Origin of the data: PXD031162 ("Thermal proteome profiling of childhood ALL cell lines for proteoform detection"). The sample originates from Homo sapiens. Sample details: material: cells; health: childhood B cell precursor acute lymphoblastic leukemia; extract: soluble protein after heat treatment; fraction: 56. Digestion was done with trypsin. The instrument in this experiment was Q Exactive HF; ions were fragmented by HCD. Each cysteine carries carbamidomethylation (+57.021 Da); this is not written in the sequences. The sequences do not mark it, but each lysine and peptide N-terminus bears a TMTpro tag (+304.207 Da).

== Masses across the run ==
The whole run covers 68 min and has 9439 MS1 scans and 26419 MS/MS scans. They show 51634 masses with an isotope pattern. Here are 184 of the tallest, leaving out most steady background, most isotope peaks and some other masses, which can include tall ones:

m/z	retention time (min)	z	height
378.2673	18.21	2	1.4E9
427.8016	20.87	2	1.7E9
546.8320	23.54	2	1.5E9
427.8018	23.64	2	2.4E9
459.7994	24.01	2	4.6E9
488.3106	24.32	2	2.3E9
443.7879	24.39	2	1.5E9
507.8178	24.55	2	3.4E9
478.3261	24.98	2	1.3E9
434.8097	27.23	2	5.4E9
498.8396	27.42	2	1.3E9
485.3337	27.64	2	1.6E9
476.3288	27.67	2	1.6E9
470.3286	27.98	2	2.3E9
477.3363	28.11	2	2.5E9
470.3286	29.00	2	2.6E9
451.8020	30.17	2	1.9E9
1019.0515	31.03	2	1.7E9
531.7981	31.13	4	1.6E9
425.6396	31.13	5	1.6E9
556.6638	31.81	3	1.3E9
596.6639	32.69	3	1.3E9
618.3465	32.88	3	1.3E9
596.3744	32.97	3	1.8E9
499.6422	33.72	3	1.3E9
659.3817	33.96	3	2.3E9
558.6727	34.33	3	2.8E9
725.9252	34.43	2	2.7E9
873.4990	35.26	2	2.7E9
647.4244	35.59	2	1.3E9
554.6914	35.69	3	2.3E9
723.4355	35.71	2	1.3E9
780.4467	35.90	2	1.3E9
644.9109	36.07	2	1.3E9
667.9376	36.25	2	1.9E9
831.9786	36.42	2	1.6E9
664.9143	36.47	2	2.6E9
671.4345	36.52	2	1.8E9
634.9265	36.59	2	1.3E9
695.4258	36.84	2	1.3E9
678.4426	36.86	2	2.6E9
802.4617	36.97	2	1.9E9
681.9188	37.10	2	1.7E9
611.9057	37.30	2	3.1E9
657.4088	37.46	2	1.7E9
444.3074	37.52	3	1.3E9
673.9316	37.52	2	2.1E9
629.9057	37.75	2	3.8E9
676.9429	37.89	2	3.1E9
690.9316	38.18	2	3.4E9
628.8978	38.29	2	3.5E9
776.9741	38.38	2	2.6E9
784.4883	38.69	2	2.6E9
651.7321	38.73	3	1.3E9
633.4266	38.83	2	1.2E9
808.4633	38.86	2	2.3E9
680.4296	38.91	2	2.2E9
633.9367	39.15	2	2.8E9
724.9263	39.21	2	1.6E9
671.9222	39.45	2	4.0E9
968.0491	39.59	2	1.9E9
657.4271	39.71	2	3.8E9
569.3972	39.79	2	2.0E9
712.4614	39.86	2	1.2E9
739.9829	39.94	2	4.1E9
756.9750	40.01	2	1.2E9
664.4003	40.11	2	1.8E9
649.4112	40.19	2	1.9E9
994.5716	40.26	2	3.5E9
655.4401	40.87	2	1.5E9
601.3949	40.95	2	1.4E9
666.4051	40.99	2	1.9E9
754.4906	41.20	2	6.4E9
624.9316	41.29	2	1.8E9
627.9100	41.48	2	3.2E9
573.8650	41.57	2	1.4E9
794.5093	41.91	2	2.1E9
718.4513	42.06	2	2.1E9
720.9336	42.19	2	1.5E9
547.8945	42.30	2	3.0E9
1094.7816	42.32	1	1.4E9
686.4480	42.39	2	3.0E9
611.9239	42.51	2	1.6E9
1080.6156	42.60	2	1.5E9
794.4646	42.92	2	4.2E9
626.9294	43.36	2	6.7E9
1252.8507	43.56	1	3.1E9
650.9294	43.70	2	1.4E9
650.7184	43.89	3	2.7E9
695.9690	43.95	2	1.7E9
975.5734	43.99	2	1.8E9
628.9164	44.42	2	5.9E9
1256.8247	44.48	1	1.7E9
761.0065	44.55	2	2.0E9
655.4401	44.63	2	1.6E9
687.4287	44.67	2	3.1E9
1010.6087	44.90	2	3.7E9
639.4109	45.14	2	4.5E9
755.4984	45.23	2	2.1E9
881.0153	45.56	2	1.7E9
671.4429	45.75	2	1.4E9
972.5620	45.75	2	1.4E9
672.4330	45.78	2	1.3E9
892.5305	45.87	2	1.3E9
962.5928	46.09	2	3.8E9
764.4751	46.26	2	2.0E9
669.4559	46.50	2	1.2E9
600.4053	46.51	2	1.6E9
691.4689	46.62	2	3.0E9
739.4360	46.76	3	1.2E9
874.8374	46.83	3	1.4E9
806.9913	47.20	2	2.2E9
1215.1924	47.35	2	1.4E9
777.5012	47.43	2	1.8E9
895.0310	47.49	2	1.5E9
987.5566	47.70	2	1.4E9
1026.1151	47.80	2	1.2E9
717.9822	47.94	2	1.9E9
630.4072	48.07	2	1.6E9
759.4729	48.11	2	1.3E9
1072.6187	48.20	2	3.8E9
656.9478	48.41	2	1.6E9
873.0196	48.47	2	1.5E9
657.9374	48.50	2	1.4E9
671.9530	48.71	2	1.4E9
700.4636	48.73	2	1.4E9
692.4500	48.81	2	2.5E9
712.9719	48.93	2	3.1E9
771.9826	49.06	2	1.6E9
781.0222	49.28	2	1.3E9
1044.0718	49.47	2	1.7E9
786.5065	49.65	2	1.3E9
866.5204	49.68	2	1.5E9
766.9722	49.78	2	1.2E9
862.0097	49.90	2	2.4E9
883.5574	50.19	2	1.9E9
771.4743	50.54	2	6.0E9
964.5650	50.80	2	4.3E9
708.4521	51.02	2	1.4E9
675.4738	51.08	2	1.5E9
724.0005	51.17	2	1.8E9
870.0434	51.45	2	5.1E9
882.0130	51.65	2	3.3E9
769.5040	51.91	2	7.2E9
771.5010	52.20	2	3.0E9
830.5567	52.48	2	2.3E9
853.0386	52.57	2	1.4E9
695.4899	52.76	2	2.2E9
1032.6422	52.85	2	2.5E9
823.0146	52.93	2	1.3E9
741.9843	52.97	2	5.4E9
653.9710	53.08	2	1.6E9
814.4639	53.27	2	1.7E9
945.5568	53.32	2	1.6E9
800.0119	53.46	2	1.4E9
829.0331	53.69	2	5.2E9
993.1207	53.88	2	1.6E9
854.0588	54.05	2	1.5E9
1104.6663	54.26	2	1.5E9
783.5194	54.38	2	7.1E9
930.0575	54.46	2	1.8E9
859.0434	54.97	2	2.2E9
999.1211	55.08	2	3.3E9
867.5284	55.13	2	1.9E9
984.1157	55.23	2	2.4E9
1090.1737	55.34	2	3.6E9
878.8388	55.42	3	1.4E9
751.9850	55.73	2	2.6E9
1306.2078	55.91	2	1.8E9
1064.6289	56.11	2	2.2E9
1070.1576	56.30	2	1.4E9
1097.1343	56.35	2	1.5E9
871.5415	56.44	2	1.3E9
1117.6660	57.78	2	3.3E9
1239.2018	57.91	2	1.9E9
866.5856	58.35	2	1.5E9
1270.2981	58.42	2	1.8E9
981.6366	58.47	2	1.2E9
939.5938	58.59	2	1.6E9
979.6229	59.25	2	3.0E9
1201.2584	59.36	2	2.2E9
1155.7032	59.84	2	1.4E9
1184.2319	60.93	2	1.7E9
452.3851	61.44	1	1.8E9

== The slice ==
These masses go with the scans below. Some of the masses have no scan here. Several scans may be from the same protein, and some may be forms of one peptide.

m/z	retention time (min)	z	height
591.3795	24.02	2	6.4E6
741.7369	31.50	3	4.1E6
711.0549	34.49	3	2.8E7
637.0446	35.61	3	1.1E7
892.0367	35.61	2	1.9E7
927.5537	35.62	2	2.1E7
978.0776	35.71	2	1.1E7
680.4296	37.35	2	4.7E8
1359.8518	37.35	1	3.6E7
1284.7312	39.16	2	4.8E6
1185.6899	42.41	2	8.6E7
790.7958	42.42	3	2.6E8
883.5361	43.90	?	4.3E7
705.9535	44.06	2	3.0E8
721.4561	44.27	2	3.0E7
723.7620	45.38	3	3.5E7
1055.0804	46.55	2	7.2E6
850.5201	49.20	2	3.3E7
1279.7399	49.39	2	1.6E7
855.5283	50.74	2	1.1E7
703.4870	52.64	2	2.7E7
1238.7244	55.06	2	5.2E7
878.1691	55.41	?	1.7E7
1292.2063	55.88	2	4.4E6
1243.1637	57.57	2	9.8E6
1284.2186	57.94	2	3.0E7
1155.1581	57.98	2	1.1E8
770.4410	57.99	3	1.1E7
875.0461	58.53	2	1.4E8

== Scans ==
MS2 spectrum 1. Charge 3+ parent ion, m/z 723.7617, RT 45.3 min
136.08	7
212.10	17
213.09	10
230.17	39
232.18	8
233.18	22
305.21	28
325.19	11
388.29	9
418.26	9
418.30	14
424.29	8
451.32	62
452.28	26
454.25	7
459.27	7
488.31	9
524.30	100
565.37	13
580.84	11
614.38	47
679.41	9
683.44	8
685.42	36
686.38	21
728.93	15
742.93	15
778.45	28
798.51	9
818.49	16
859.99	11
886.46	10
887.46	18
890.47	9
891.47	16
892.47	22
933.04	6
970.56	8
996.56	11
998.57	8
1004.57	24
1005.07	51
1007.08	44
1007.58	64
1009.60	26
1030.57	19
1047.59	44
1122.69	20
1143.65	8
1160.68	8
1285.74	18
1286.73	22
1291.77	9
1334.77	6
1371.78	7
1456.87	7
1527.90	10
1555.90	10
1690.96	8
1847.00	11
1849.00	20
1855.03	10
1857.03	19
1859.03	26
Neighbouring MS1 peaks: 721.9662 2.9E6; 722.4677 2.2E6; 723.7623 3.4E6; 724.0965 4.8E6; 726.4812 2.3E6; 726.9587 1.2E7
Peptide call: FLNRPDLPNLAYK
P(correct): 0.99
Fragment ions: imm. Y 136.08; int PN 212.10; int PD 213.09; intact tag 305.21; int LPN 325.19; b4^2+ 418.26; a1 424.29; y1 451.32; b1 452.28; b6^2+ 524.30; b2 565.37; b7^2+ 580.84; y2 614.38; b3 679.41; y3 685.42; b10^2+ 742.93; b11^2+ 778.45; y4 798.51; b4-NH3 818.49; b12^2+ 859.99; y6 1009.60; b6-NH3 1030.57; b6 1047.59; y7 1122.69; b7-NH3 1143.65; b7 1160.68; y9 1334.77; b9 1371.78; a11 1527.90; b11 1555.90

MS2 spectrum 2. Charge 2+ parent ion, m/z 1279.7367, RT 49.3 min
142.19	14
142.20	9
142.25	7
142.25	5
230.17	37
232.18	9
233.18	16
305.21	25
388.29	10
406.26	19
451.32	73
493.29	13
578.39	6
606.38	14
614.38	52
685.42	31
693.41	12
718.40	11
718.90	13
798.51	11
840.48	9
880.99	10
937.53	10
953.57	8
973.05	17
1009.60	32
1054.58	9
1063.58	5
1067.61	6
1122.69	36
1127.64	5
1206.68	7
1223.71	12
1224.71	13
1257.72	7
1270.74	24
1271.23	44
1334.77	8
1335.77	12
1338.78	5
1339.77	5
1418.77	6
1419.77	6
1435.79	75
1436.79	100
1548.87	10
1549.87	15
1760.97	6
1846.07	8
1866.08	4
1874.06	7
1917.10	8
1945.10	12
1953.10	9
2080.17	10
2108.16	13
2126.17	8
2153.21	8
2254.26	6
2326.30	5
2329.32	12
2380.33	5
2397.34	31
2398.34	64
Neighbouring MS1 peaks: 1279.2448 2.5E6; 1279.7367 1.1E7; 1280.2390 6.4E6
Peptide call: none found

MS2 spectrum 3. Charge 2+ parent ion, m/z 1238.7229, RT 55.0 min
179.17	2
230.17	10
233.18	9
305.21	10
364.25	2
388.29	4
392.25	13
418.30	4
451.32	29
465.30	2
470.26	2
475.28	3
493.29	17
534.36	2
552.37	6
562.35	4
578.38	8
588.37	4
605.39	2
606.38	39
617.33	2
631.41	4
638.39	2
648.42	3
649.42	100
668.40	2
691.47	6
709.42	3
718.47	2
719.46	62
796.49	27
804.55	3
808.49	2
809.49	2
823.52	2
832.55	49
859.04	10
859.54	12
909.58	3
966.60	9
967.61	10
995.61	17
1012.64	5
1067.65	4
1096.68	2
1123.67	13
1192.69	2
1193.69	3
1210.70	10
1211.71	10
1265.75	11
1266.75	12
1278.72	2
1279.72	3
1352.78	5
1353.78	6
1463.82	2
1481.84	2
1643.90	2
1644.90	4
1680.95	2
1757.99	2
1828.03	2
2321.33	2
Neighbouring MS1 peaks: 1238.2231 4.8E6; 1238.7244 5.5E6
Peptide call: STLLLYQSPTTGLFPTK at M+1
P(correct): 0.90
Fragment ions: intact tag 305.21; a1 364.25; b1 392.25; y1 451.32; a2 465.30; int PTTGL 470.26; b2-H2O 475.28; b2 493.29; y2-H2O 534.36; y2 552.37; a3 578.38; b3-H2O 588.37; b3 606.38; int PTTGLF 617.33; y3-H2O 631.41; y3 649.42; a4 691.47; b4 719.46; y4 796.49; a5 804.55; b5 832.55; y5 909.58; y6 966.60; y6 isotope 967.61; b6 995.61; y7 1067.65; b7 1123.67; b8-H2O 1192.69; b8-H2O isotope 1193.69; b8 1210.70; b8 isotope 1211.71; y9 1265.75; y9 isotope 1266.75; y10 1352.78; y10 isotope 1353.78; y11-NH3 1463.82; y12 1643.90; y12 isotope 1644.90

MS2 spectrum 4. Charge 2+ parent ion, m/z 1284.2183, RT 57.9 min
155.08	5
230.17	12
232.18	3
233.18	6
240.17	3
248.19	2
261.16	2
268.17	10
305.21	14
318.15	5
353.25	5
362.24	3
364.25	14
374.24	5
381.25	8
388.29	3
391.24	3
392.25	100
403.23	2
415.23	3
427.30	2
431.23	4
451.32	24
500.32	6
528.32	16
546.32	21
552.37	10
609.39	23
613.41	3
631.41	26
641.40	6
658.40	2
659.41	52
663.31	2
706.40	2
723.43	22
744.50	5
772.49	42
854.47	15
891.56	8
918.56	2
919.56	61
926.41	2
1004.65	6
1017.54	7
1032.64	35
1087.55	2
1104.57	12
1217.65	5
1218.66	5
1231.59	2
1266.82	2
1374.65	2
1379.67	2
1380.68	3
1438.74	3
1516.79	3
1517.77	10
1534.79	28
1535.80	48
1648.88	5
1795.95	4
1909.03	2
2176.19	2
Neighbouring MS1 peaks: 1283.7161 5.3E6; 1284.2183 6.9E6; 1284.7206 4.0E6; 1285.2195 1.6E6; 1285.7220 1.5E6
Peptide call: SPGIIFIPGYLSYMNGTK at M+1
P(correct): 0.99
Fragment ions: int PG 155.08; int IF 261.16; int PGI 268.17; intact tag 305.21; int PGY 318.15; a1 364.25; int PGII 381.25; b1 392.25; int FIPG 415.23; int IPGY 431.23; y1 451.32; int PGIIF 528.32; b3 546.32; y2 552.37; y3 609.39; a4 631.41; int PGIIFI 641.40; b4 659.41; y4-NH3 706.40; y4 723.43; a5 744.50; b5 772.49; y5 854.47; a6 891.56; b6 919.56; a7 1004.65; y6 1017.54; b7 1032.64; y7 1104.57; y8 1217.65; y8 isotope 1218.66; y11-H2O 1516.79; y11-NH3 1517.77; y11 1534.79; y11 isotope 1535.80

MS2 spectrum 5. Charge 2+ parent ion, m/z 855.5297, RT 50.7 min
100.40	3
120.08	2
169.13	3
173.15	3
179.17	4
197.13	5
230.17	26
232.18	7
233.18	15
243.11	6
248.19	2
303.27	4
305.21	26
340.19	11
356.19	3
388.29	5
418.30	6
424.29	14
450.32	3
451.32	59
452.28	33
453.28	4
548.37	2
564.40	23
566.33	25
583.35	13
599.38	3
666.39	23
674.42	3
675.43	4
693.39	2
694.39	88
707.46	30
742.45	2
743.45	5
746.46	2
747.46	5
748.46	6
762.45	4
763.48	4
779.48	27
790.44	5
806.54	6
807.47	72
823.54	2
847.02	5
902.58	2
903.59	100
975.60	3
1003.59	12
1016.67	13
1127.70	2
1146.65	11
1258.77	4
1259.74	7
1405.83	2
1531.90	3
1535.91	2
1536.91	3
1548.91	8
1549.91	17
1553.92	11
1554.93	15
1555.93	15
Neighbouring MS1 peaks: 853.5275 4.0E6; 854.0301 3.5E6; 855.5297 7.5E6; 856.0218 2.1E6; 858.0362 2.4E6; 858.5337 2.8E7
Peptide call: FNQLPVE[Methyl]LK
P(correct): 0.90
Fragment ions: imm. F 120.08; int PV-CO 169.13; int PV 197.13; int NQ 243.11; intact tag 305.21; int PVE[Methyl] 340.19; int NQL 356.19; a1 424.29; y1 451.32; b1 452.28; y2 564.40; b2 566.33; a3 666.39; b3 694.39; y3 707.46; a4 779.48; b4-NH3 790.44; y4 806.54; b4 807.47; parent-NH3^2+ 847.02; y5 903.59; a6 975.60; b6 1003.59; y6 1016.67; y7-NH3 1127.70; b7 1146.65; y8 1258.77; b8 1259.74

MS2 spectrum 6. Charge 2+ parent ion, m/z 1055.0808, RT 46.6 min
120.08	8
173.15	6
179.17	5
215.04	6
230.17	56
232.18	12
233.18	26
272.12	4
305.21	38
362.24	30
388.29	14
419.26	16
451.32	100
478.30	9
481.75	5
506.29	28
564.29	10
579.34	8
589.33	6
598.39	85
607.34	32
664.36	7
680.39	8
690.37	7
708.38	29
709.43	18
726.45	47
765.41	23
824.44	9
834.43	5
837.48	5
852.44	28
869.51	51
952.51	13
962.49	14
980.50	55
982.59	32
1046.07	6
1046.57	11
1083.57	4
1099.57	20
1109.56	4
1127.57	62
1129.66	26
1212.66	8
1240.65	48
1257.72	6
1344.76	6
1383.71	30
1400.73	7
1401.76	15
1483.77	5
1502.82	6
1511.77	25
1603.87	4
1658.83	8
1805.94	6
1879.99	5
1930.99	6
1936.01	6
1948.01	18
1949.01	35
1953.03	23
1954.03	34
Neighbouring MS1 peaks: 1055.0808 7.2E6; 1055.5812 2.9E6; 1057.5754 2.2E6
Peptide call: GGSTTGSQFLE[Methyl]QFK
P(correct): 0.90
Fragment ions: imm. F 120.08; int E[Methyl]Q 272.12; intact tag 305.21; b1 362.24; b2 419.26; y1 451.32; a3 478.30; b3 506.29; a4 579.34; b4-H2O 589.33; y2 598.39; b4 607.34; a5 680.39; b5-H2O 690.37; b5 708.38; y3-NH3 709.43; y3 726.45; b6 765.41; a7 824.44; b7-H2O 834.43; b7 852.44; y4 869.51; a8 952.51; b8-H2O 962.49; b8 980.50; y5 982.59; parent-H2O^2+ 1046.07; parent-NH3^2+ 1046.57; a9 1099.57; b9-H2O 1109.56; b9 1127.57; y6 1129.66; a10 1212.66; b10 1240.65; y7 1257.72; y8 1344.76; b11 1383.71; y9 1401.76; a12 1483.77; y10 1502.82; b12 1511.77; y11 1603.87; b13 1658.83

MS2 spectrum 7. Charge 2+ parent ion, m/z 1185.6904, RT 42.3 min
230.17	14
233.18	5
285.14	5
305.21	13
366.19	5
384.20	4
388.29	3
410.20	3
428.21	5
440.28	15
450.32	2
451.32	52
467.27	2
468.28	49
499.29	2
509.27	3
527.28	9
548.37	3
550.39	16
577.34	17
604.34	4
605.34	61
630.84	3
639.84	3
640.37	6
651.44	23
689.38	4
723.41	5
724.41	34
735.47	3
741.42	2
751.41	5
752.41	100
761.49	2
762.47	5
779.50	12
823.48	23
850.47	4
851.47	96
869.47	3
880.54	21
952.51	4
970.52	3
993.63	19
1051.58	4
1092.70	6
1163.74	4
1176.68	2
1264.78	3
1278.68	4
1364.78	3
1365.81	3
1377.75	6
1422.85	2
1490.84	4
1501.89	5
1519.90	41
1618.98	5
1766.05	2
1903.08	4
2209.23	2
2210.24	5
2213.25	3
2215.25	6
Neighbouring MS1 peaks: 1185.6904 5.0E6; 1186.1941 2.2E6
Peptide call: YHFVPGTTAVLTQTVK
P(correct): 0.99
Fragment ions: int HF 285.14; intact tag 305.21; int HFV 384.20; int PGTTA 428.21; a1 440.28; y1 451.32; b1 468.28; int PGTTAV 527.28; y2 550.39; a2 577.34; b2 605.34; b9-H2O^2+ 630.84; b9^2+ 639.84; y3 651.44; b10^2+ 689.38; a3 724.41; b3 752.41; y4-H2O 761.49; y4-NH3 762.47; y4 779.50; a4 823.48; b4 851.47; y5 880.54; y6 993.63; y7 1092.70; y8 1163.74; parent-H2O^2+ 1176.68; y9 1264.78; b9 1278.68; b10 1377.75; y11 1422.85; b11 1490.84; y12-H2O 1501.89; y12 1519.90; y13 1618.98; y14 1766.05; y15 1903.08

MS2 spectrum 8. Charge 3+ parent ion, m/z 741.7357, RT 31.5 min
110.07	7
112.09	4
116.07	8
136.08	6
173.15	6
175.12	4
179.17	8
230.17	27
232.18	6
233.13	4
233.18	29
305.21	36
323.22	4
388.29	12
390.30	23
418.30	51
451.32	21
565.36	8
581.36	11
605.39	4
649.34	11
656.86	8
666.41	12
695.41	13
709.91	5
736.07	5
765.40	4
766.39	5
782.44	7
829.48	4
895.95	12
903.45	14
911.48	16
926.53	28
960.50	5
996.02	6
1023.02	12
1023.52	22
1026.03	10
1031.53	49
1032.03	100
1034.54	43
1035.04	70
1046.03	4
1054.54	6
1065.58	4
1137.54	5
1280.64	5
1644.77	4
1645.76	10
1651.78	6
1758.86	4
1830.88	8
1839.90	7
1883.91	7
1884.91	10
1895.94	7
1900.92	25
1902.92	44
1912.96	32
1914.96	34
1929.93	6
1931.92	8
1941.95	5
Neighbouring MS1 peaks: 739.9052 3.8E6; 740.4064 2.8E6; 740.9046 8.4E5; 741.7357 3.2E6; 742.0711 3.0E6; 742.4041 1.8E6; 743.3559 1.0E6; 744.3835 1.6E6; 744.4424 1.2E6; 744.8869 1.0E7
Peptide call: LYNSEE[Methyl]SRPYTNK
P(correct): 0.90
Fragment ions: imm. R-NH3 112.09; imm. Y 136.08; intact tag 305.21; a1 390.30; b1 418.30; y1 451.32; y2 565.36; b2 581.36; b8^2+ 649.34; y8^2+ 656.86; y3 666.41; b3 695.41; parent-NH3^3+ 736.07; b4 782.44; y4 829.48; y12^2+ 903.45; b5 911.48; y5 926.53; b6 1054.54; b8-NH3 1280.64

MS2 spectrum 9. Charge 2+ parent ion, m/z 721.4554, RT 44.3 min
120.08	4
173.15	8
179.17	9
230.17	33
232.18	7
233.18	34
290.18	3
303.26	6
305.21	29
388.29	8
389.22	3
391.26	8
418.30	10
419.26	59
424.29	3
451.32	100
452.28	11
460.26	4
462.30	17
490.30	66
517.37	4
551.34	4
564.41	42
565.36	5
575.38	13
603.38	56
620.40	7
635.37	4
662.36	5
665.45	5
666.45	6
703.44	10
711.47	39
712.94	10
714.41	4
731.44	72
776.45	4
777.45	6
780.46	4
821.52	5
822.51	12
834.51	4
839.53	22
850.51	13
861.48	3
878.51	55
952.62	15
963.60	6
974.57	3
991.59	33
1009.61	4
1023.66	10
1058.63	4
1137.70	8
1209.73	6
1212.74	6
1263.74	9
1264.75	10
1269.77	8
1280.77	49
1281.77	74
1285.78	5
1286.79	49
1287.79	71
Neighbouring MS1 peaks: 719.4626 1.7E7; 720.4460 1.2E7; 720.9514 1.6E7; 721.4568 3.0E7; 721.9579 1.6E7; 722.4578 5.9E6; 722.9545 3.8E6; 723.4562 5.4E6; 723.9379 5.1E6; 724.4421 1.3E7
Peptide call: NALQFIK
P(correct): 0.99
Fragment ions: imm. F 120.08; intact tag 305.21; int LQF 389.22; a1 391.26; b1 419.26; y1 451.32; int ALQF 460.26; a2 462.30; b2 490.30; y2 564.41; a3 575.38; b3 603.38; a4 703.44; y3 711.47; parent-NH3^2+ 712.94; b4-NH3 714.41; b4 731.44; y4-H2O 821.52; y4-NH3 822.51; y4 839.53; a5 850.51; b5-NH3 861.48; b5 878.51; y5 952.62; a6 963.60; b6-NH3 974.57; b6 991.59; y6 1023.66

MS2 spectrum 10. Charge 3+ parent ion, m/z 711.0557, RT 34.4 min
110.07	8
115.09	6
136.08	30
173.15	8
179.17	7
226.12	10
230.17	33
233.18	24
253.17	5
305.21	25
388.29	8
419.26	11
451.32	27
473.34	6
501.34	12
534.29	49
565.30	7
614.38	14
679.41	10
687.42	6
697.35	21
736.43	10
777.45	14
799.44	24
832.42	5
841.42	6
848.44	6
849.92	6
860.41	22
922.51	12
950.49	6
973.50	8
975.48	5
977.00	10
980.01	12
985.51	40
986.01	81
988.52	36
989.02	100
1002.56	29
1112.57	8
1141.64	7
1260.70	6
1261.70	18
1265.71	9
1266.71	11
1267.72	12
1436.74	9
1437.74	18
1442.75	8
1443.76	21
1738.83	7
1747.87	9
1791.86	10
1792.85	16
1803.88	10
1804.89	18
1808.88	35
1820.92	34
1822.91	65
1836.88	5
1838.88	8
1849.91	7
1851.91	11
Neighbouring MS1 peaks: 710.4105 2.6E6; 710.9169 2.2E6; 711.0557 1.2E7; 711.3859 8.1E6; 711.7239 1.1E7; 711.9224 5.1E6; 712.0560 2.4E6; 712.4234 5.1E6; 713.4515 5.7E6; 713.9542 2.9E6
Peptide call: NDYYIRPQYYK
P(correct): 0.99
Fragment ions: imm. Y 136.08; intact tag 305.21; b1 419.26; y1 451.32; b2 534.29; b6^2+ 565.30; y2 614.38; b3 697.35; y3 777.45; y9^2+ 799.44; b10-NH3^2+ 832.42; y10-NH3^2+ 848.44; b4 860.41; b5 973.50; y5 1002.56; b6-NH3 1112.57; y6-NH3 1141.64
Apparently also in the isolation window: PVWGGGNK, 2+, precursor 711.92. Ions: b2 501.34; y4 679.41; b3 687.42; y5 736.43; y6 922.51

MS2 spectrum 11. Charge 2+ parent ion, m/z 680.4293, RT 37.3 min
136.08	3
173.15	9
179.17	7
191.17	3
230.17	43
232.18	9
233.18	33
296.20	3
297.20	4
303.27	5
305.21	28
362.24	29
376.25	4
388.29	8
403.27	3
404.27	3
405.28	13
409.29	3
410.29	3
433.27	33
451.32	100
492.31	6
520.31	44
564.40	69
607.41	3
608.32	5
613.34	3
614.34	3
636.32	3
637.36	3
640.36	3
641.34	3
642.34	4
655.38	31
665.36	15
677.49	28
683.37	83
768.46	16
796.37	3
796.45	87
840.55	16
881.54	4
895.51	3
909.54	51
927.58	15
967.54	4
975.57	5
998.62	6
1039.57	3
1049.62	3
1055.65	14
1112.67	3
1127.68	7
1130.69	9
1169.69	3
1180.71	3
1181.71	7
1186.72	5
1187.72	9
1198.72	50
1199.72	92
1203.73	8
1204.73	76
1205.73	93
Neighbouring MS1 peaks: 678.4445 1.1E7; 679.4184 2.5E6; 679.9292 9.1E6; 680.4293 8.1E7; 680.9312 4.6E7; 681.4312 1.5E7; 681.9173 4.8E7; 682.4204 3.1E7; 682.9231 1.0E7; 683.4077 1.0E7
Peptide call: GASYILK
P(correct): 0.99
Fragment ions: imm. Y 136.08; intact tag 305.21; b1 362.24; a2 405.28; b2 433.27; y1 451.32; a3 492.31; b3 520.31; y2 564.40; a4 655.38; b4-H2O 665.36; y3 677.49; b4 683.37; a5 768.46; b5 796.45; y4 840.55; a6 881.54; b6 909.54; y5 927.58; y6 998.62

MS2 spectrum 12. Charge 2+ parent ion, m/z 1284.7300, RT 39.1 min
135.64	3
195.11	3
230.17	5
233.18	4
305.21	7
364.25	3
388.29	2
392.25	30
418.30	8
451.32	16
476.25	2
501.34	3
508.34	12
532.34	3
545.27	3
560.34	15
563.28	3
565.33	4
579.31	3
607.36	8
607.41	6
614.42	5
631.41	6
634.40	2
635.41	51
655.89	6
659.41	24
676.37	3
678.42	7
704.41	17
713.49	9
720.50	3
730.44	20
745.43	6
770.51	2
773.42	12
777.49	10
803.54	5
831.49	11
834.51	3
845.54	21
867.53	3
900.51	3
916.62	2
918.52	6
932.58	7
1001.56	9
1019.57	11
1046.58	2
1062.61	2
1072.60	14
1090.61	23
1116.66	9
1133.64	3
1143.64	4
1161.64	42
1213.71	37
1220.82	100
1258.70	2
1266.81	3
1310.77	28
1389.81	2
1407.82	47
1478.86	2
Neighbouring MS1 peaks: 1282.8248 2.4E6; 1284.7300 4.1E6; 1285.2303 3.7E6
Peptide call: SPAVATSTAAPPPPSSPLPSK
P(correct): 0.99
Fragment ions: int PP 195.11; intact tag 305.21; a1 364.25; b1 392.25; y1 451.32; int PPPPS 476.25; a3 532.34; b3 560.34; int PPPPSS 563.28; int PPSSPL 579.31; a4 631.41; y3 635.41; y10^2+ 655.89; b4 659.41; y11^2+ 704.41; b5 730.44; b6 831.49; y5 845.54; b7-H2O 900.51; b7 918.52; y6 932.58; b8-H2O 1001.56; b8 1019.57; a9 1062.61; b9-H2O 1072.60; b9 1090.61; y8 1116.66; a10 1133.64; b10-H2O 1143.64; b10 1161.64; y9 1213.71; b11 1258.70; y10 1310.77; y11-H2O 1389.81; y11 1407.82; y12 1478.86

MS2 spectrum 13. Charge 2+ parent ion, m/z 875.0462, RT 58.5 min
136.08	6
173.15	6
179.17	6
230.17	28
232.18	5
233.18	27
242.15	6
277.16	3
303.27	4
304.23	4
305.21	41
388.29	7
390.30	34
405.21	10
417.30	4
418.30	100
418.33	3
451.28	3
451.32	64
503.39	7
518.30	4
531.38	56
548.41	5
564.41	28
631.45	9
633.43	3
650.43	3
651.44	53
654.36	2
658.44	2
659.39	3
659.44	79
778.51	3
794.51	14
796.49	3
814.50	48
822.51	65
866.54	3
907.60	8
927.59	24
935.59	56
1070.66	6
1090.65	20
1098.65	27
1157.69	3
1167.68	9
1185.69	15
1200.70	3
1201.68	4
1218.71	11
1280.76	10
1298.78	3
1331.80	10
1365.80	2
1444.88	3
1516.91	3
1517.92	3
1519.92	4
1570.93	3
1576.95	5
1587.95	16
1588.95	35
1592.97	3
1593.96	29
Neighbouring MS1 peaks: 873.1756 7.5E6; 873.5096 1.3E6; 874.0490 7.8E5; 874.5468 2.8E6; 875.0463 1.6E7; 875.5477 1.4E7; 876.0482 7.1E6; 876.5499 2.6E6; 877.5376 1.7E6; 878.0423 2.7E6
Peptide call: LLQYLYSLK
P(correct): 0.99
Fragment ions: imm. Y 136.08; int LQ 242.15; int YL 277.16; intact tag 305.21; a1 390.30; int LQY 405.21; b1 418.30; y1 451.32; a2 503.39; int LQYL 518.30; b2 531.38; y2 564.41; a3 631.45; y3-H2O 633.43; y3 651.44; b3 659.44; a4 794.51; y4-H2O 796.49; y4 814.50; b4 822.51; parent-NH3^2+ 866.54; a5 907.60; y5 927.59; b5 935.59; a6 1070.66; y6 1090.65; b6 1098.65; a7 1157.69; b7-H2O 1167.68; b7 1185.69; y7-H2O 1200.70; y7-NH3 1201.68; y7 1218.71; b8-H2O 1280.76; b8 1298.78; y8 1331.80

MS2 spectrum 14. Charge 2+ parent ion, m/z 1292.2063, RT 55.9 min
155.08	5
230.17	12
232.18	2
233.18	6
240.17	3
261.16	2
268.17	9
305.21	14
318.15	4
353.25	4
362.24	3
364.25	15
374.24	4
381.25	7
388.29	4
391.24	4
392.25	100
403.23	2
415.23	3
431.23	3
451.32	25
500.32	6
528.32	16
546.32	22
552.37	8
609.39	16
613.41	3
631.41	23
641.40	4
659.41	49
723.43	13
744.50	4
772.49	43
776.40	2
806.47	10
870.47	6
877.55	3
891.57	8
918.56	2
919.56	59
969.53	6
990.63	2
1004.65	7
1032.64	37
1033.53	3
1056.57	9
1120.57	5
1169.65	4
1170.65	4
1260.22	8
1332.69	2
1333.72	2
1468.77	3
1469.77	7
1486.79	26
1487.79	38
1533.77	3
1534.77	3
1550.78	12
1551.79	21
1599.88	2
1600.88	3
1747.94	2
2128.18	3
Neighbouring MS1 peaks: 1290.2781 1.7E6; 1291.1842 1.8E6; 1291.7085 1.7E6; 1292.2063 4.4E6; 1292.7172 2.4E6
Peptide call: not identified

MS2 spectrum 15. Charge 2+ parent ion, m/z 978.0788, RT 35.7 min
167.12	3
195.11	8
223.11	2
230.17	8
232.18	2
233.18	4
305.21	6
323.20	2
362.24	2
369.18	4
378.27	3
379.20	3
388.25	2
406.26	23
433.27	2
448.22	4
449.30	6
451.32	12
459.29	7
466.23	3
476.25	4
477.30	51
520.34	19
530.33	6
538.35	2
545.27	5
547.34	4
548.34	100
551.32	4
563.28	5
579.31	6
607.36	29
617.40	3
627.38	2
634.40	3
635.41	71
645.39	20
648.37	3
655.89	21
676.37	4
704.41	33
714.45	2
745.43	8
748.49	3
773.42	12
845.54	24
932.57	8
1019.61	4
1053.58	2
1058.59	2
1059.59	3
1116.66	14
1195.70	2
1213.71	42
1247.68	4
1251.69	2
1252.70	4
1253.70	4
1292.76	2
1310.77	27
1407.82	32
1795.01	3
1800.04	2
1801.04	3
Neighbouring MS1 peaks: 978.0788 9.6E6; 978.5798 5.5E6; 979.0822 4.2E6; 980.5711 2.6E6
Against scan 12, this peptide measures about 613.30 Da lighter. Shared peaks include that scan's y5, y6, y8, y9, y10, y10^2+, y11 and y11^2+. Moved by the same mass: scan 12's b8 to 406.26 (b1 here), b9 to 477.30 (b2 here), b10 to 548.34 (b3 here), b11 to 645.39 (b4 here).
Peptide call: TAAPPPPSSPLPSK
P(correct): 0.99
Fragment ions: int PP-CO 167.12; int PP 195.11; intact tag 305.21; int PPSS 369.18; a1 378.27; int PPPS 379.20; b1 406.26; a2 449.30; y1 451.32; b2-H2O 459.29; int PPPSS 466.23; int PPPPS 476.25; b2 477.30; a3 520.34; b3-H2O 530.33; y2 538.35; b3 548.34; int PPPPSS 563.28; int PPSSPL 579.31; y9^2+ 607.36; y3-H2O 617.40; b4-H2O 627.38; y3 635.41; b4 645.39; y10^2+ 655.89; y11^2+ 704.41; y4 748.49; y5 845.54; y6 932.57; y7 1019.61; y8 1116.66; y9-H2O 1195.70; y9 1213.71; y10-H2O 1292.76; y10 1310.77; y11 1407.82

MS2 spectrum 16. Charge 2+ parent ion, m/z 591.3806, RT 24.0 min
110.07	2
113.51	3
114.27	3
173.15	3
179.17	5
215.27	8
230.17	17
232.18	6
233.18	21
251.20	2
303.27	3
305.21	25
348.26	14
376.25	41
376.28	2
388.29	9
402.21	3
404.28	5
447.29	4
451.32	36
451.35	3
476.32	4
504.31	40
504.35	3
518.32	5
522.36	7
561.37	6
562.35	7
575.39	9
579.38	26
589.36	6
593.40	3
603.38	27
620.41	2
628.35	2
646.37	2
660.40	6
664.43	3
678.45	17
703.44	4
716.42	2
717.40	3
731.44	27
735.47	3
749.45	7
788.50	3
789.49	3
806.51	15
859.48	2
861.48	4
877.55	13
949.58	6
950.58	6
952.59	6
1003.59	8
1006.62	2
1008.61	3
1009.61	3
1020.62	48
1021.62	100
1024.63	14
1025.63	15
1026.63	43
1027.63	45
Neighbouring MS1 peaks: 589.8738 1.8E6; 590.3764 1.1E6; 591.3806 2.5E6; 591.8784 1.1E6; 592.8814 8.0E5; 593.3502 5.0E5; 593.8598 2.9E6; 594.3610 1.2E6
Peptide call: AAAAAAK
P(correct): 0.99
Fragment ions: intact tag 305.21; a1 348.26; b1 376.25; b2 447.29; y1 451.32; y2-H2O 504.35; b3 518.32; y2 522.36; a4 561.37; y3-H2O 575.39; b4 589.36; y3 593.40; b5 660.40; y4 664.43; a6 703.44; b6 731.44; y5 735.47; y6-NH3 789.49; y6 806.51

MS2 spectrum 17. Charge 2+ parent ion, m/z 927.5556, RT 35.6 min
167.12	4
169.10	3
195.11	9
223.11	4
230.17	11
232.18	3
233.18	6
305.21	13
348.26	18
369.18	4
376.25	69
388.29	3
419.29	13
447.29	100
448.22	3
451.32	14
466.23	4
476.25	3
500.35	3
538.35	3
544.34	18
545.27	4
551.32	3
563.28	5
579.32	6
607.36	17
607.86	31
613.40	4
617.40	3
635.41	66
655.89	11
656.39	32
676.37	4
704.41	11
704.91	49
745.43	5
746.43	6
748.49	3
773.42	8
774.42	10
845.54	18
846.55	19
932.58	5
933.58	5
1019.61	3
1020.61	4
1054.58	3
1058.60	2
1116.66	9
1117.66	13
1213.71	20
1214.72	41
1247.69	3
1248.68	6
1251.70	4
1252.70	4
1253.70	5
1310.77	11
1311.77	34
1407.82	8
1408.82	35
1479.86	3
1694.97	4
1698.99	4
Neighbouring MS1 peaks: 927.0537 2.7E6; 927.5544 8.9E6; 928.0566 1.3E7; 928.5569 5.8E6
Relative to scan 15, this peptide measures about 101.05 Da lighter. The peaks in common include scan 15's y7, y8, y9, y9^2+, y10, y10^2+, y11 and y11^2+. Moved by the same mass: that scan's b2 to 376.25 (b1 here), b3 to 447.29 (b2 here), b4 to 544.34 (b3 here).
Peptide call: AAPPPPSSPLPSK
P(correct): 0.99
Fragment ions: int PP-CO 167.12; int AP 169.10; int PP 195.11; intact tag 305.21; a1 348.26; int PPSS 369.18; b1 376.25; a2 419.29; b2 447.29; y1 451.32; int PPPSS 466.23; int PPPPS 476.25; y2 538.35; b3 544.34; int PPPPSS 563.28; int PPSSPL 579.32; y9^2+ 607.36; y3-H2O 617.40; y3 635.41; y10^2+ 655.89; y11^2+ 704.41; y4 748.49; y5 845.54; y5 isotope 846.55; y6 932.58; y6 isotope 933.58; y7 1019.61; y7 isotope 1020.61; y8 1116.66; y9 1213.71; y10 1310.77; y11 1407.82

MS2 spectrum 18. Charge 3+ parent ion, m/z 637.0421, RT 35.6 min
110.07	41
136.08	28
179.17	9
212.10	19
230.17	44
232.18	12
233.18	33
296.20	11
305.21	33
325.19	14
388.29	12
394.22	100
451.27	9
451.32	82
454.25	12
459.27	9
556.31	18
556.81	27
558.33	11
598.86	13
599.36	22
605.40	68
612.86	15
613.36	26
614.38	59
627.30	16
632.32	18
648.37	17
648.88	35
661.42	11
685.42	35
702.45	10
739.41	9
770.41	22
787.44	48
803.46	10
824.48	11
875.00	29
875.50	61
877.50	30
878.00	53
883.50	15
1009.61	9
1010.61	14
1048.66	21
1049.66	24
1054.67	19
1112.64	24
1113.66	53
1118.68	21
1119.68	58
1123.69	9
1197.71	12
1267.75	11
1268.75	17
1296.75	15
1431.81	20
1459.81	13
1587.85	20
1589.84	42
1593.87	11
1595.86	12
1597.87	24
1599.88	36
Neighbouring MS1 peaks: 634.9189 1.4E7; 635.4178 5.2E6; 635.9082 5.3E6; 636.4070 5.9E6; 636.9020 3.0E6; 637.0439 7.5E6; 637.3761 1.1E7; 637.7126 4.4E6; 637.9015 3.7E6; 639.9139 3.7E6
Relative to scan 1, this peptide measures about 260.16 Da lighter. The peaks in common include that scan's y1, y2, y3 and y6. Moved by the same mass, divided by the ion's charge: scan 1's b6 to 787.44 (b4 here), b6^2+ to 394.22 (b4^2+ here), b10^2+ to 612.86 (b8^2+ here), b11^2+ to 648.37 (b9^2+ here).
Peptide call: NRPDLPNLAYK
P(correct): 0.99
Fragment ions: imm. Y 136.08; intact tag 305.21; int LPN 325.19; b4^2+ 394.22; y1 451.32; b7^2+ 556.31; b2-NH3 558.33; b8^2+ 612.86; y2 614.38; b9^2+ 648.37; y3 685.42; b4-NH3 770.41; b4 787.44; b5-NH3 883.50; y6 1009.61

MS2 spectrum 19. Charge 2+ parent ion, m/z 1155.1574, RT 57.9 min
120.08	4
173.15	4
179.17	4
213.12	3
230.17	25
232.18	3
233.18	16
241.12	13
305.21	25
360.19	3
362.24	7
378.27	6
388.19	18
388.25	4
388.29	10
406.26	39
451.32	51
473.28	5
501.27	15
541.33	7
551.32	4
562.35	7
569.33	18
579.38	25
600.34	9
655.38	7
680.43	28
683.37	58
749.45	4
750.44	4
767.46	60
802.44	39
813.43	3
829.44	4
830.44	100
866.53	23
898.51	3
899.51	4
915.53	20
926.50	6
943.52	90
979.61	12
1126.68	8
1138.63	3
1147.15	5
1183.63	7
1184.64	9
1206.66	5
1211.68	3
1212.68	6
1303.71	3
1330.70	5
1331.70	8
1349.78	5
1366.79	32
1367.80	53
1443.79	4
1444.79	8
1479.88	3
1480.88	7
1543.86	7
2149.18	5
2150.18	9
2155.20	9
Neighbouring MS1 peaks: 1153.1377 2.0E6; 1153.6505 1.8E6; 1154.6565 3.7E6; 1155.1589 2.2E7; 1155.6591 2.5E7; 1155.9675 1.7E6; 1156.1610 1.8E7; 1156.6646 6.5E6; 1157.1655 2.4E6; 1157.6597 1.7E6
Peptide call: TYNFLPE[Methyl]FLVSTQK
P(correct): 0.90
Fragment ions: imm. F 120.08; int PE[Methyl]-CO 213.12; int PE[Methyl] 241.12; intact tag 305.21; a1 378.27; int PE[Methyl]F 388.19; b1 406.26; y1 451.32; int FLPE[Methyl] 501.27; a2 541.33; b2-H2O 551.32; y2-NH3 562.35; b2 569.33; y2 579.38; int PE[Methyl]FLV 600.34; a3 655.38; y3 680.43; b3 683.37; y4-H2O 749.45; y4 767.46; a4 802.44; b4 830.44; y5 866.53; a5 915.53; b5-NH3 926.50; b5 943.52; y6 979.61; y7 1126.68; b7 1183.63; b7 isotope 1184.64; b8 1330.70; y9 1366.79; y9 isotope 1367.80; b9 1443.79; y10 1479.88

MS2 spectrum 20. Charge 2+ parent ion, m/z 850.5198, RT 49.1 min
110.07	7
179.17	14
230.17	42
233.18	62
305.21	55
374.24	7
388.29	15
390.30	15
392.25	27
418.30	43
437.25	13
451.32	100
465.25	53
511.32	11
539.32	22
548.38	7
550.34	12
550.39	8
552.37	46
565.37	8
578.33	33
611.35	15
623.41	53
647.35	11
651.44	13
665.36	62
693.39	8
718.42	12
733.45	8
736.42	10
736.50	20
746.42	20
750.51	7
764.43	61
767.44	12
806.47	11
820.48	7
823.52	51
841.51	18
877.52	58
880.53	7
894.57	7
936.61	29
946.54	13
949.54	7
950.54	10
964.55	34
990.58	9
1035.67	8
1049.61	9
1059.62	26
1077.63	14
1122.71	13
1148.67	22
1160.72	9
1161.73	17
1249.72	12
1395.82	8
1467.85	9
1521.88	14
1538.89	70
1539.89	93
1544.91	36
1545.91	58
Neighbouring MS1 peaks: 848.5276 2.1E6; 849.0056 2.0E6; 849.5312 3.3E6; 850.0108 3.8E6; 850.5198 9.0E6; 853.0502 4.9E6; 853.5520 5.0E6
Peptide call: CLSVISLATK
P(correct): 0.99
Fragment ions: intact tag 305.21; a1 437.25; y1 451.32; b1 465.25; a2 550.34; y2 552.37; b2 578.33; y3 623.41; b3-H2O 647.35; b3 665.36; b4-H2O 746.42; b4 764.43; y5 823.52; parent-H2O^2+ 841.51; b5 877.52; y6 936.61; b6-H2O 946.54; b6 964.55; y7 1035.67; b7-H2O 1059.62; b7 1077.63; y8 1122.71; b8 1148.67; b9 1249.72

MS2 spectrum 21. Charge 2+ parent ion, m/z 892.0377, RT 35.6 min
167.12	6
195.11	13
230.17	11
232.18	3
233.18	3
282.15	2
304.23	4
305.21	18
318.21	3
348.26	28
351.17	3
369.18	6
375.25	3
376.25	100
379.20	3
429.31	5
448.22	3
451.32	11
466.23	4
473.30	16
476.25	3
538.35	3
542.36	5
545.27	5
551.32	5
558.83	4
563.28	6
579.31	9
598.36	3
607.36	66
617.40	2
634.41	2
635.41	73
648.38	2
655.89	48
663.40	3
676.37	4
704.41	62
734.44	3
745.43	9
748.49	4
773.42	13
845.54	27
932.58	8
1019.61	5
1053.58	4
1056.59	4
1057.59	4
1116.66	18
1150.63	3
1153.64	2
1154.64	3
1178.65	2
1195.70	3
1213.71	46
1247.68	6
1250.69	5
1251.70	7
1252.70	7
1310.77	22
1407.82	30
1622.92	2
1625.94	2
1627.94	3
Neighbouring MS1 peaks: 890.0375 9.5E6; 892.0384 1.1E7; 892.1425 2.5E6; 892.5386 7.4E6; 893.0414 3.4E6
Compared with scan 17, the neutral mass is about 71.04 Da lighter. The two peak together, so the shorter may have broken off the longer in the ion source. Recurring here: that scan's y7, y8, y9, y9^2+, y10, y10^2+, y11 and y11^2+. Moved by the same mass: that scan's b3 to 473.30 (b2 here).
Peptide call: APPPPSSPLPSK
P(correct): 0.99
Fragment ions: int PP-CO 167.12; int PP 195.11; int PPS 282.15; intact tag 305.21; a1 348.26; int PPSS 369.18; b1 376.25; int PPPS 379.20; y1 451.32; int PPPSS 466.23; b2 473.30; int PPPPS 476.25; y2 538.35; a3 542.36; y8^2+ 558.83; int PPPPSS 563.28; int PPSSPL 579.31; y9-H2O^2+ 598.36; y9^2+ 607.36; y3-H2O 617.40; y3 635.41; y10^2+ 655.89; y11^2+ 704.41; y4 748.49; y5 845.54; y6 932.58; y7 1019.61; y8 1116.66; y9-H2O 1195.70; y9 1213.71; y10 1310.77; y11 1407.82

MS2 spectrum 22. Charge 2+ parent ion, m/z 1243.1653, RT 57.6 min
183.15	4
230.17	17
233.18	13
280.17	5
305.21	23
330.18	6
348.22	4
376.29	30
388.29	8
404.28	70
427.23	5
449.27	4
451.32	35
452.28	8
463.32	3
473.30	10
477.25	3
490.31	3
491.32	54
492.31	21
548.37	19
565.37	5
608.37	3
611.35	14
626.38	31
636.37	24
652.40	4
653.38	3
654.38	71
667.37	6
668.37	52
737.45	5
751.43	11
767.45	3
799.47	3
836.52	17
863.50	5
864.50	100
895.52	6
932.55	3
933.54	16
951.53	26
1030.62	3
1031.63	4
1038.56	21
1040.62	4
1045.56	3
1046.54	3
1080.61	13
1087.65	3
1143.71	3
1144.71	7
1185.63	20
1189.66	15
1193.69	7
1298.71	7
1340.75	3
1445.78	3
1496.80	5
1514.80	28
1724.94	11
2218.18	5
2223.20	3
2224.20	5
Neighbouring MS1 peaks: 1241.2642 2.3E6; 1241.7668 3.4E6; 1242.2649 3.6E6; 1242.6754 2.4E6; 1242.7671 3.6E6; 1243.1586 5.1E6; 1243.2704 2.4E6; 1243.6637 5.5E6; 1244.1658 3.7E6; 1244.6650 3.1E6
Peptide call: FLSFMN[Deamidated]LTCAVGTTGQK at M+1
P(correct): 0.60
Other possibilities: FLSFMNLTCAVGTTGQK at M+2 0.05
Either deamidation, or the instrument picked a heavier isotope.
Fragment ions, taking the likeliest candidate: intact tag 305.21; y1 451.32; b1 452.28; b2 565.37; b3 652.40; y4 737.45; b4 799.47; y6 895.52

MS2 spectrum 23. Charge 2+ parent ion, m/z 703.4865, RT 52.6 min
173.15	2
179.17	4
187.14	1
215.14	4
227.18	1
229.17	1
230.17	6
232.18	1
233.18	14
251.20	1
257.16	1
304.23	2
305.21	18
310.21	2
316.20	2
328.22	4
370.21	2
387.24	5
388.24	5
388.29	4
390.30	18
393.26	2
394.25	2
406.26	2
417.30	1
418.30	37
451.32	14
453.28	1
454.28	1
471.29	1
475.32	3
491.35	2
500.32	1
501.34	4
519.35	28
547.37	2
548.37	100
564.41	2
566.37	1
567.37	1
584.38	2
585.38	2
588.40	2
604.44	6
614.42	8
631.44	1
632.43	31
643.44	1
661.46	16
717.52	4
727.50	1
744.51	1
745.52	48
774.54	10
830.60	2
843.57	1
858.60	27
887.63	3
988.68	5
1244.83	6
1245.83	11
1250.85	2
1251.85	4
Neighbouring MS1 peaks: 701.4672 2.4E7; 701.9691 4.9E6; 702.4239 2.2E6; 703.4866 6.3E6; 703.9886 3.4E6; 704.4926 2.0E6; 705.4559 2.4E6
Peptide call: ITILLPK
P(correct): 0.99
Fragment ions: int TI-CO 187.14; int TI 215.14; int IL 227.18; intact tag 305.21; int TIL-H2O 310.21; int TIL 328.22; a1 390.30; b1 418.30; y1 451.32; a2 491.35; b2-H2O 501.34; b2 519.35; y2 548.37; a3 604.44; b3-H2O 614.42; b3 632.43; y3-H2O 643.44; y3 661.46; a4 717.52; b4-H2O 727.50; b4 745.52; y4 774.54; a5 830.60; b5 858.60; y5 887.63; y6 988.68

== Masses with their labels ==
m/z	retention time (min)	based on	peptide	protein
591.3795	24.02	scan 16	AAAAAAK	CDK12 (or a close relative)
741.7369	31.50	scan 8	LYNSEE[Methyl]SRPYTNK	CDK12
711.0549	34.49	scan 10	NDYYIRPQYYK	DIAPH2
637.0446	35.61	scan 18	NRPDLPNLAYK	ABHD10
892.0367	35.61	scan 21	APPPPSSPLPSK	UBAP2L
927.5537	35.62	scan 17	AAPPPPSSPLPSK	UBAP2L
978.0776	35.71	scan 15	TAAPPPPSSPLPSK	UBAP2L
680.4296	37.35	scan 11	GASYILK	SERPINB1
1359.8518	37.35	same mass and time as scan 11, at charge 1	GASYILK	SERPINB1
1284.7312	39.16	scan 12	SPAVATSTAAPPPPSSPLPSK	UBAP2L
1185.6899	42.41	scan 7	YHFVPGTTAVLTQTVK	PSMB10
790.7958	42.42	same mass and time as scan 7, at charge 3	YHFVPGTTAVLTQTVK	PSMB10
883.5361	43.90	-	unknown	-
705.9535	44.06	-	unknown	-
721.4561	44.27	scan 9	NALQFIK	PHKB
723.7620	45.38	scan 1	FLNRPDLPNLAYK	ABHD10
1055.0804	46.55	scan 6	GGSTTGSQFLE[Methyl]QFK	UBAP2L
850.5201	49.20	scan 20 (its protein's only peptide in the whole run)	CLSVISLATK	WAPL (rests on one peptide)
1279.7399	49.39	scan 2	unknown	-
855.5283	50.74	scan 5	FNQLPVE[Methyl]LK	ABHD10
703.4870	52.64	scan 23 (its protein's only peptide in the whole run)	ITILLPK	POLR3GL (rests on one peptide)
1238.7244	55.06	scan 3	STLLLYQSPTTGLFPTK at M+1	PHKB
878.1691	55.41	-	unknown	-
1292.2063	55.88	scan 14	unknown	-
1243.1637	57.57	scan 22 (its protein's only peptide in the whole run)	FLSFMN[Deamidated]LTCAVGTTGQK at M+1 (uncertain)	WAPL, if the peptide is right (rests on one peptide)
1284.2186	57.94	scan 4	SPGIIFIPGYLSYMNGTK at M+1	ABHD10
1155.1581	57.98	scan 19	TYNFLPE[Methyl]FLVSTQK	SERPINB1
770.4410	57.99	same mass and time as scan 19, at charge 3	TYNFLPE[Methyl]FLVSTQK	SERPINB1
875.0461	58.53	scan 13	LLQYLYSLK	FNTB

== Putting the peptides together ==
- Scans 1, 4, 5 and 18: 4 peptides of Palmitoyl-protein thioesterase ABHD10, mitochondrial (ABHD10, Q9NUJ1). These scans cover residues 57-69, 75-92 and 186-194 of its 306 residues.
- Scans 3 and 9: 2 peptides of Phosphorylase b kinase regulatory subunit beta (PHKB, Q93100). These scans cover residues 58-74 and 600-606 of its 1093 residues.
- Scans 6, 12, 15, 17 and 21: 5 peptides of Ubiquitin-associated protein 2-like (UBAP2L, Q14157). These scans cover residues 354-367 and 439-459 of its 1087 residues.
- Scans 8 and 16: 2 peptides of Cyclin-dependent kinase 12 (CDK12, Q9NYV4). These scans cover residues 408-414 and 883-895 of its 1490 residues. 1 of the peptides could also come from a close relative.
- Scans 11 and 19: 2 peptides of Leukocyte elastase inhibitor (SERPINB1, P30740). These scans cover residues 81-87 and 97-110 of its 379 residues.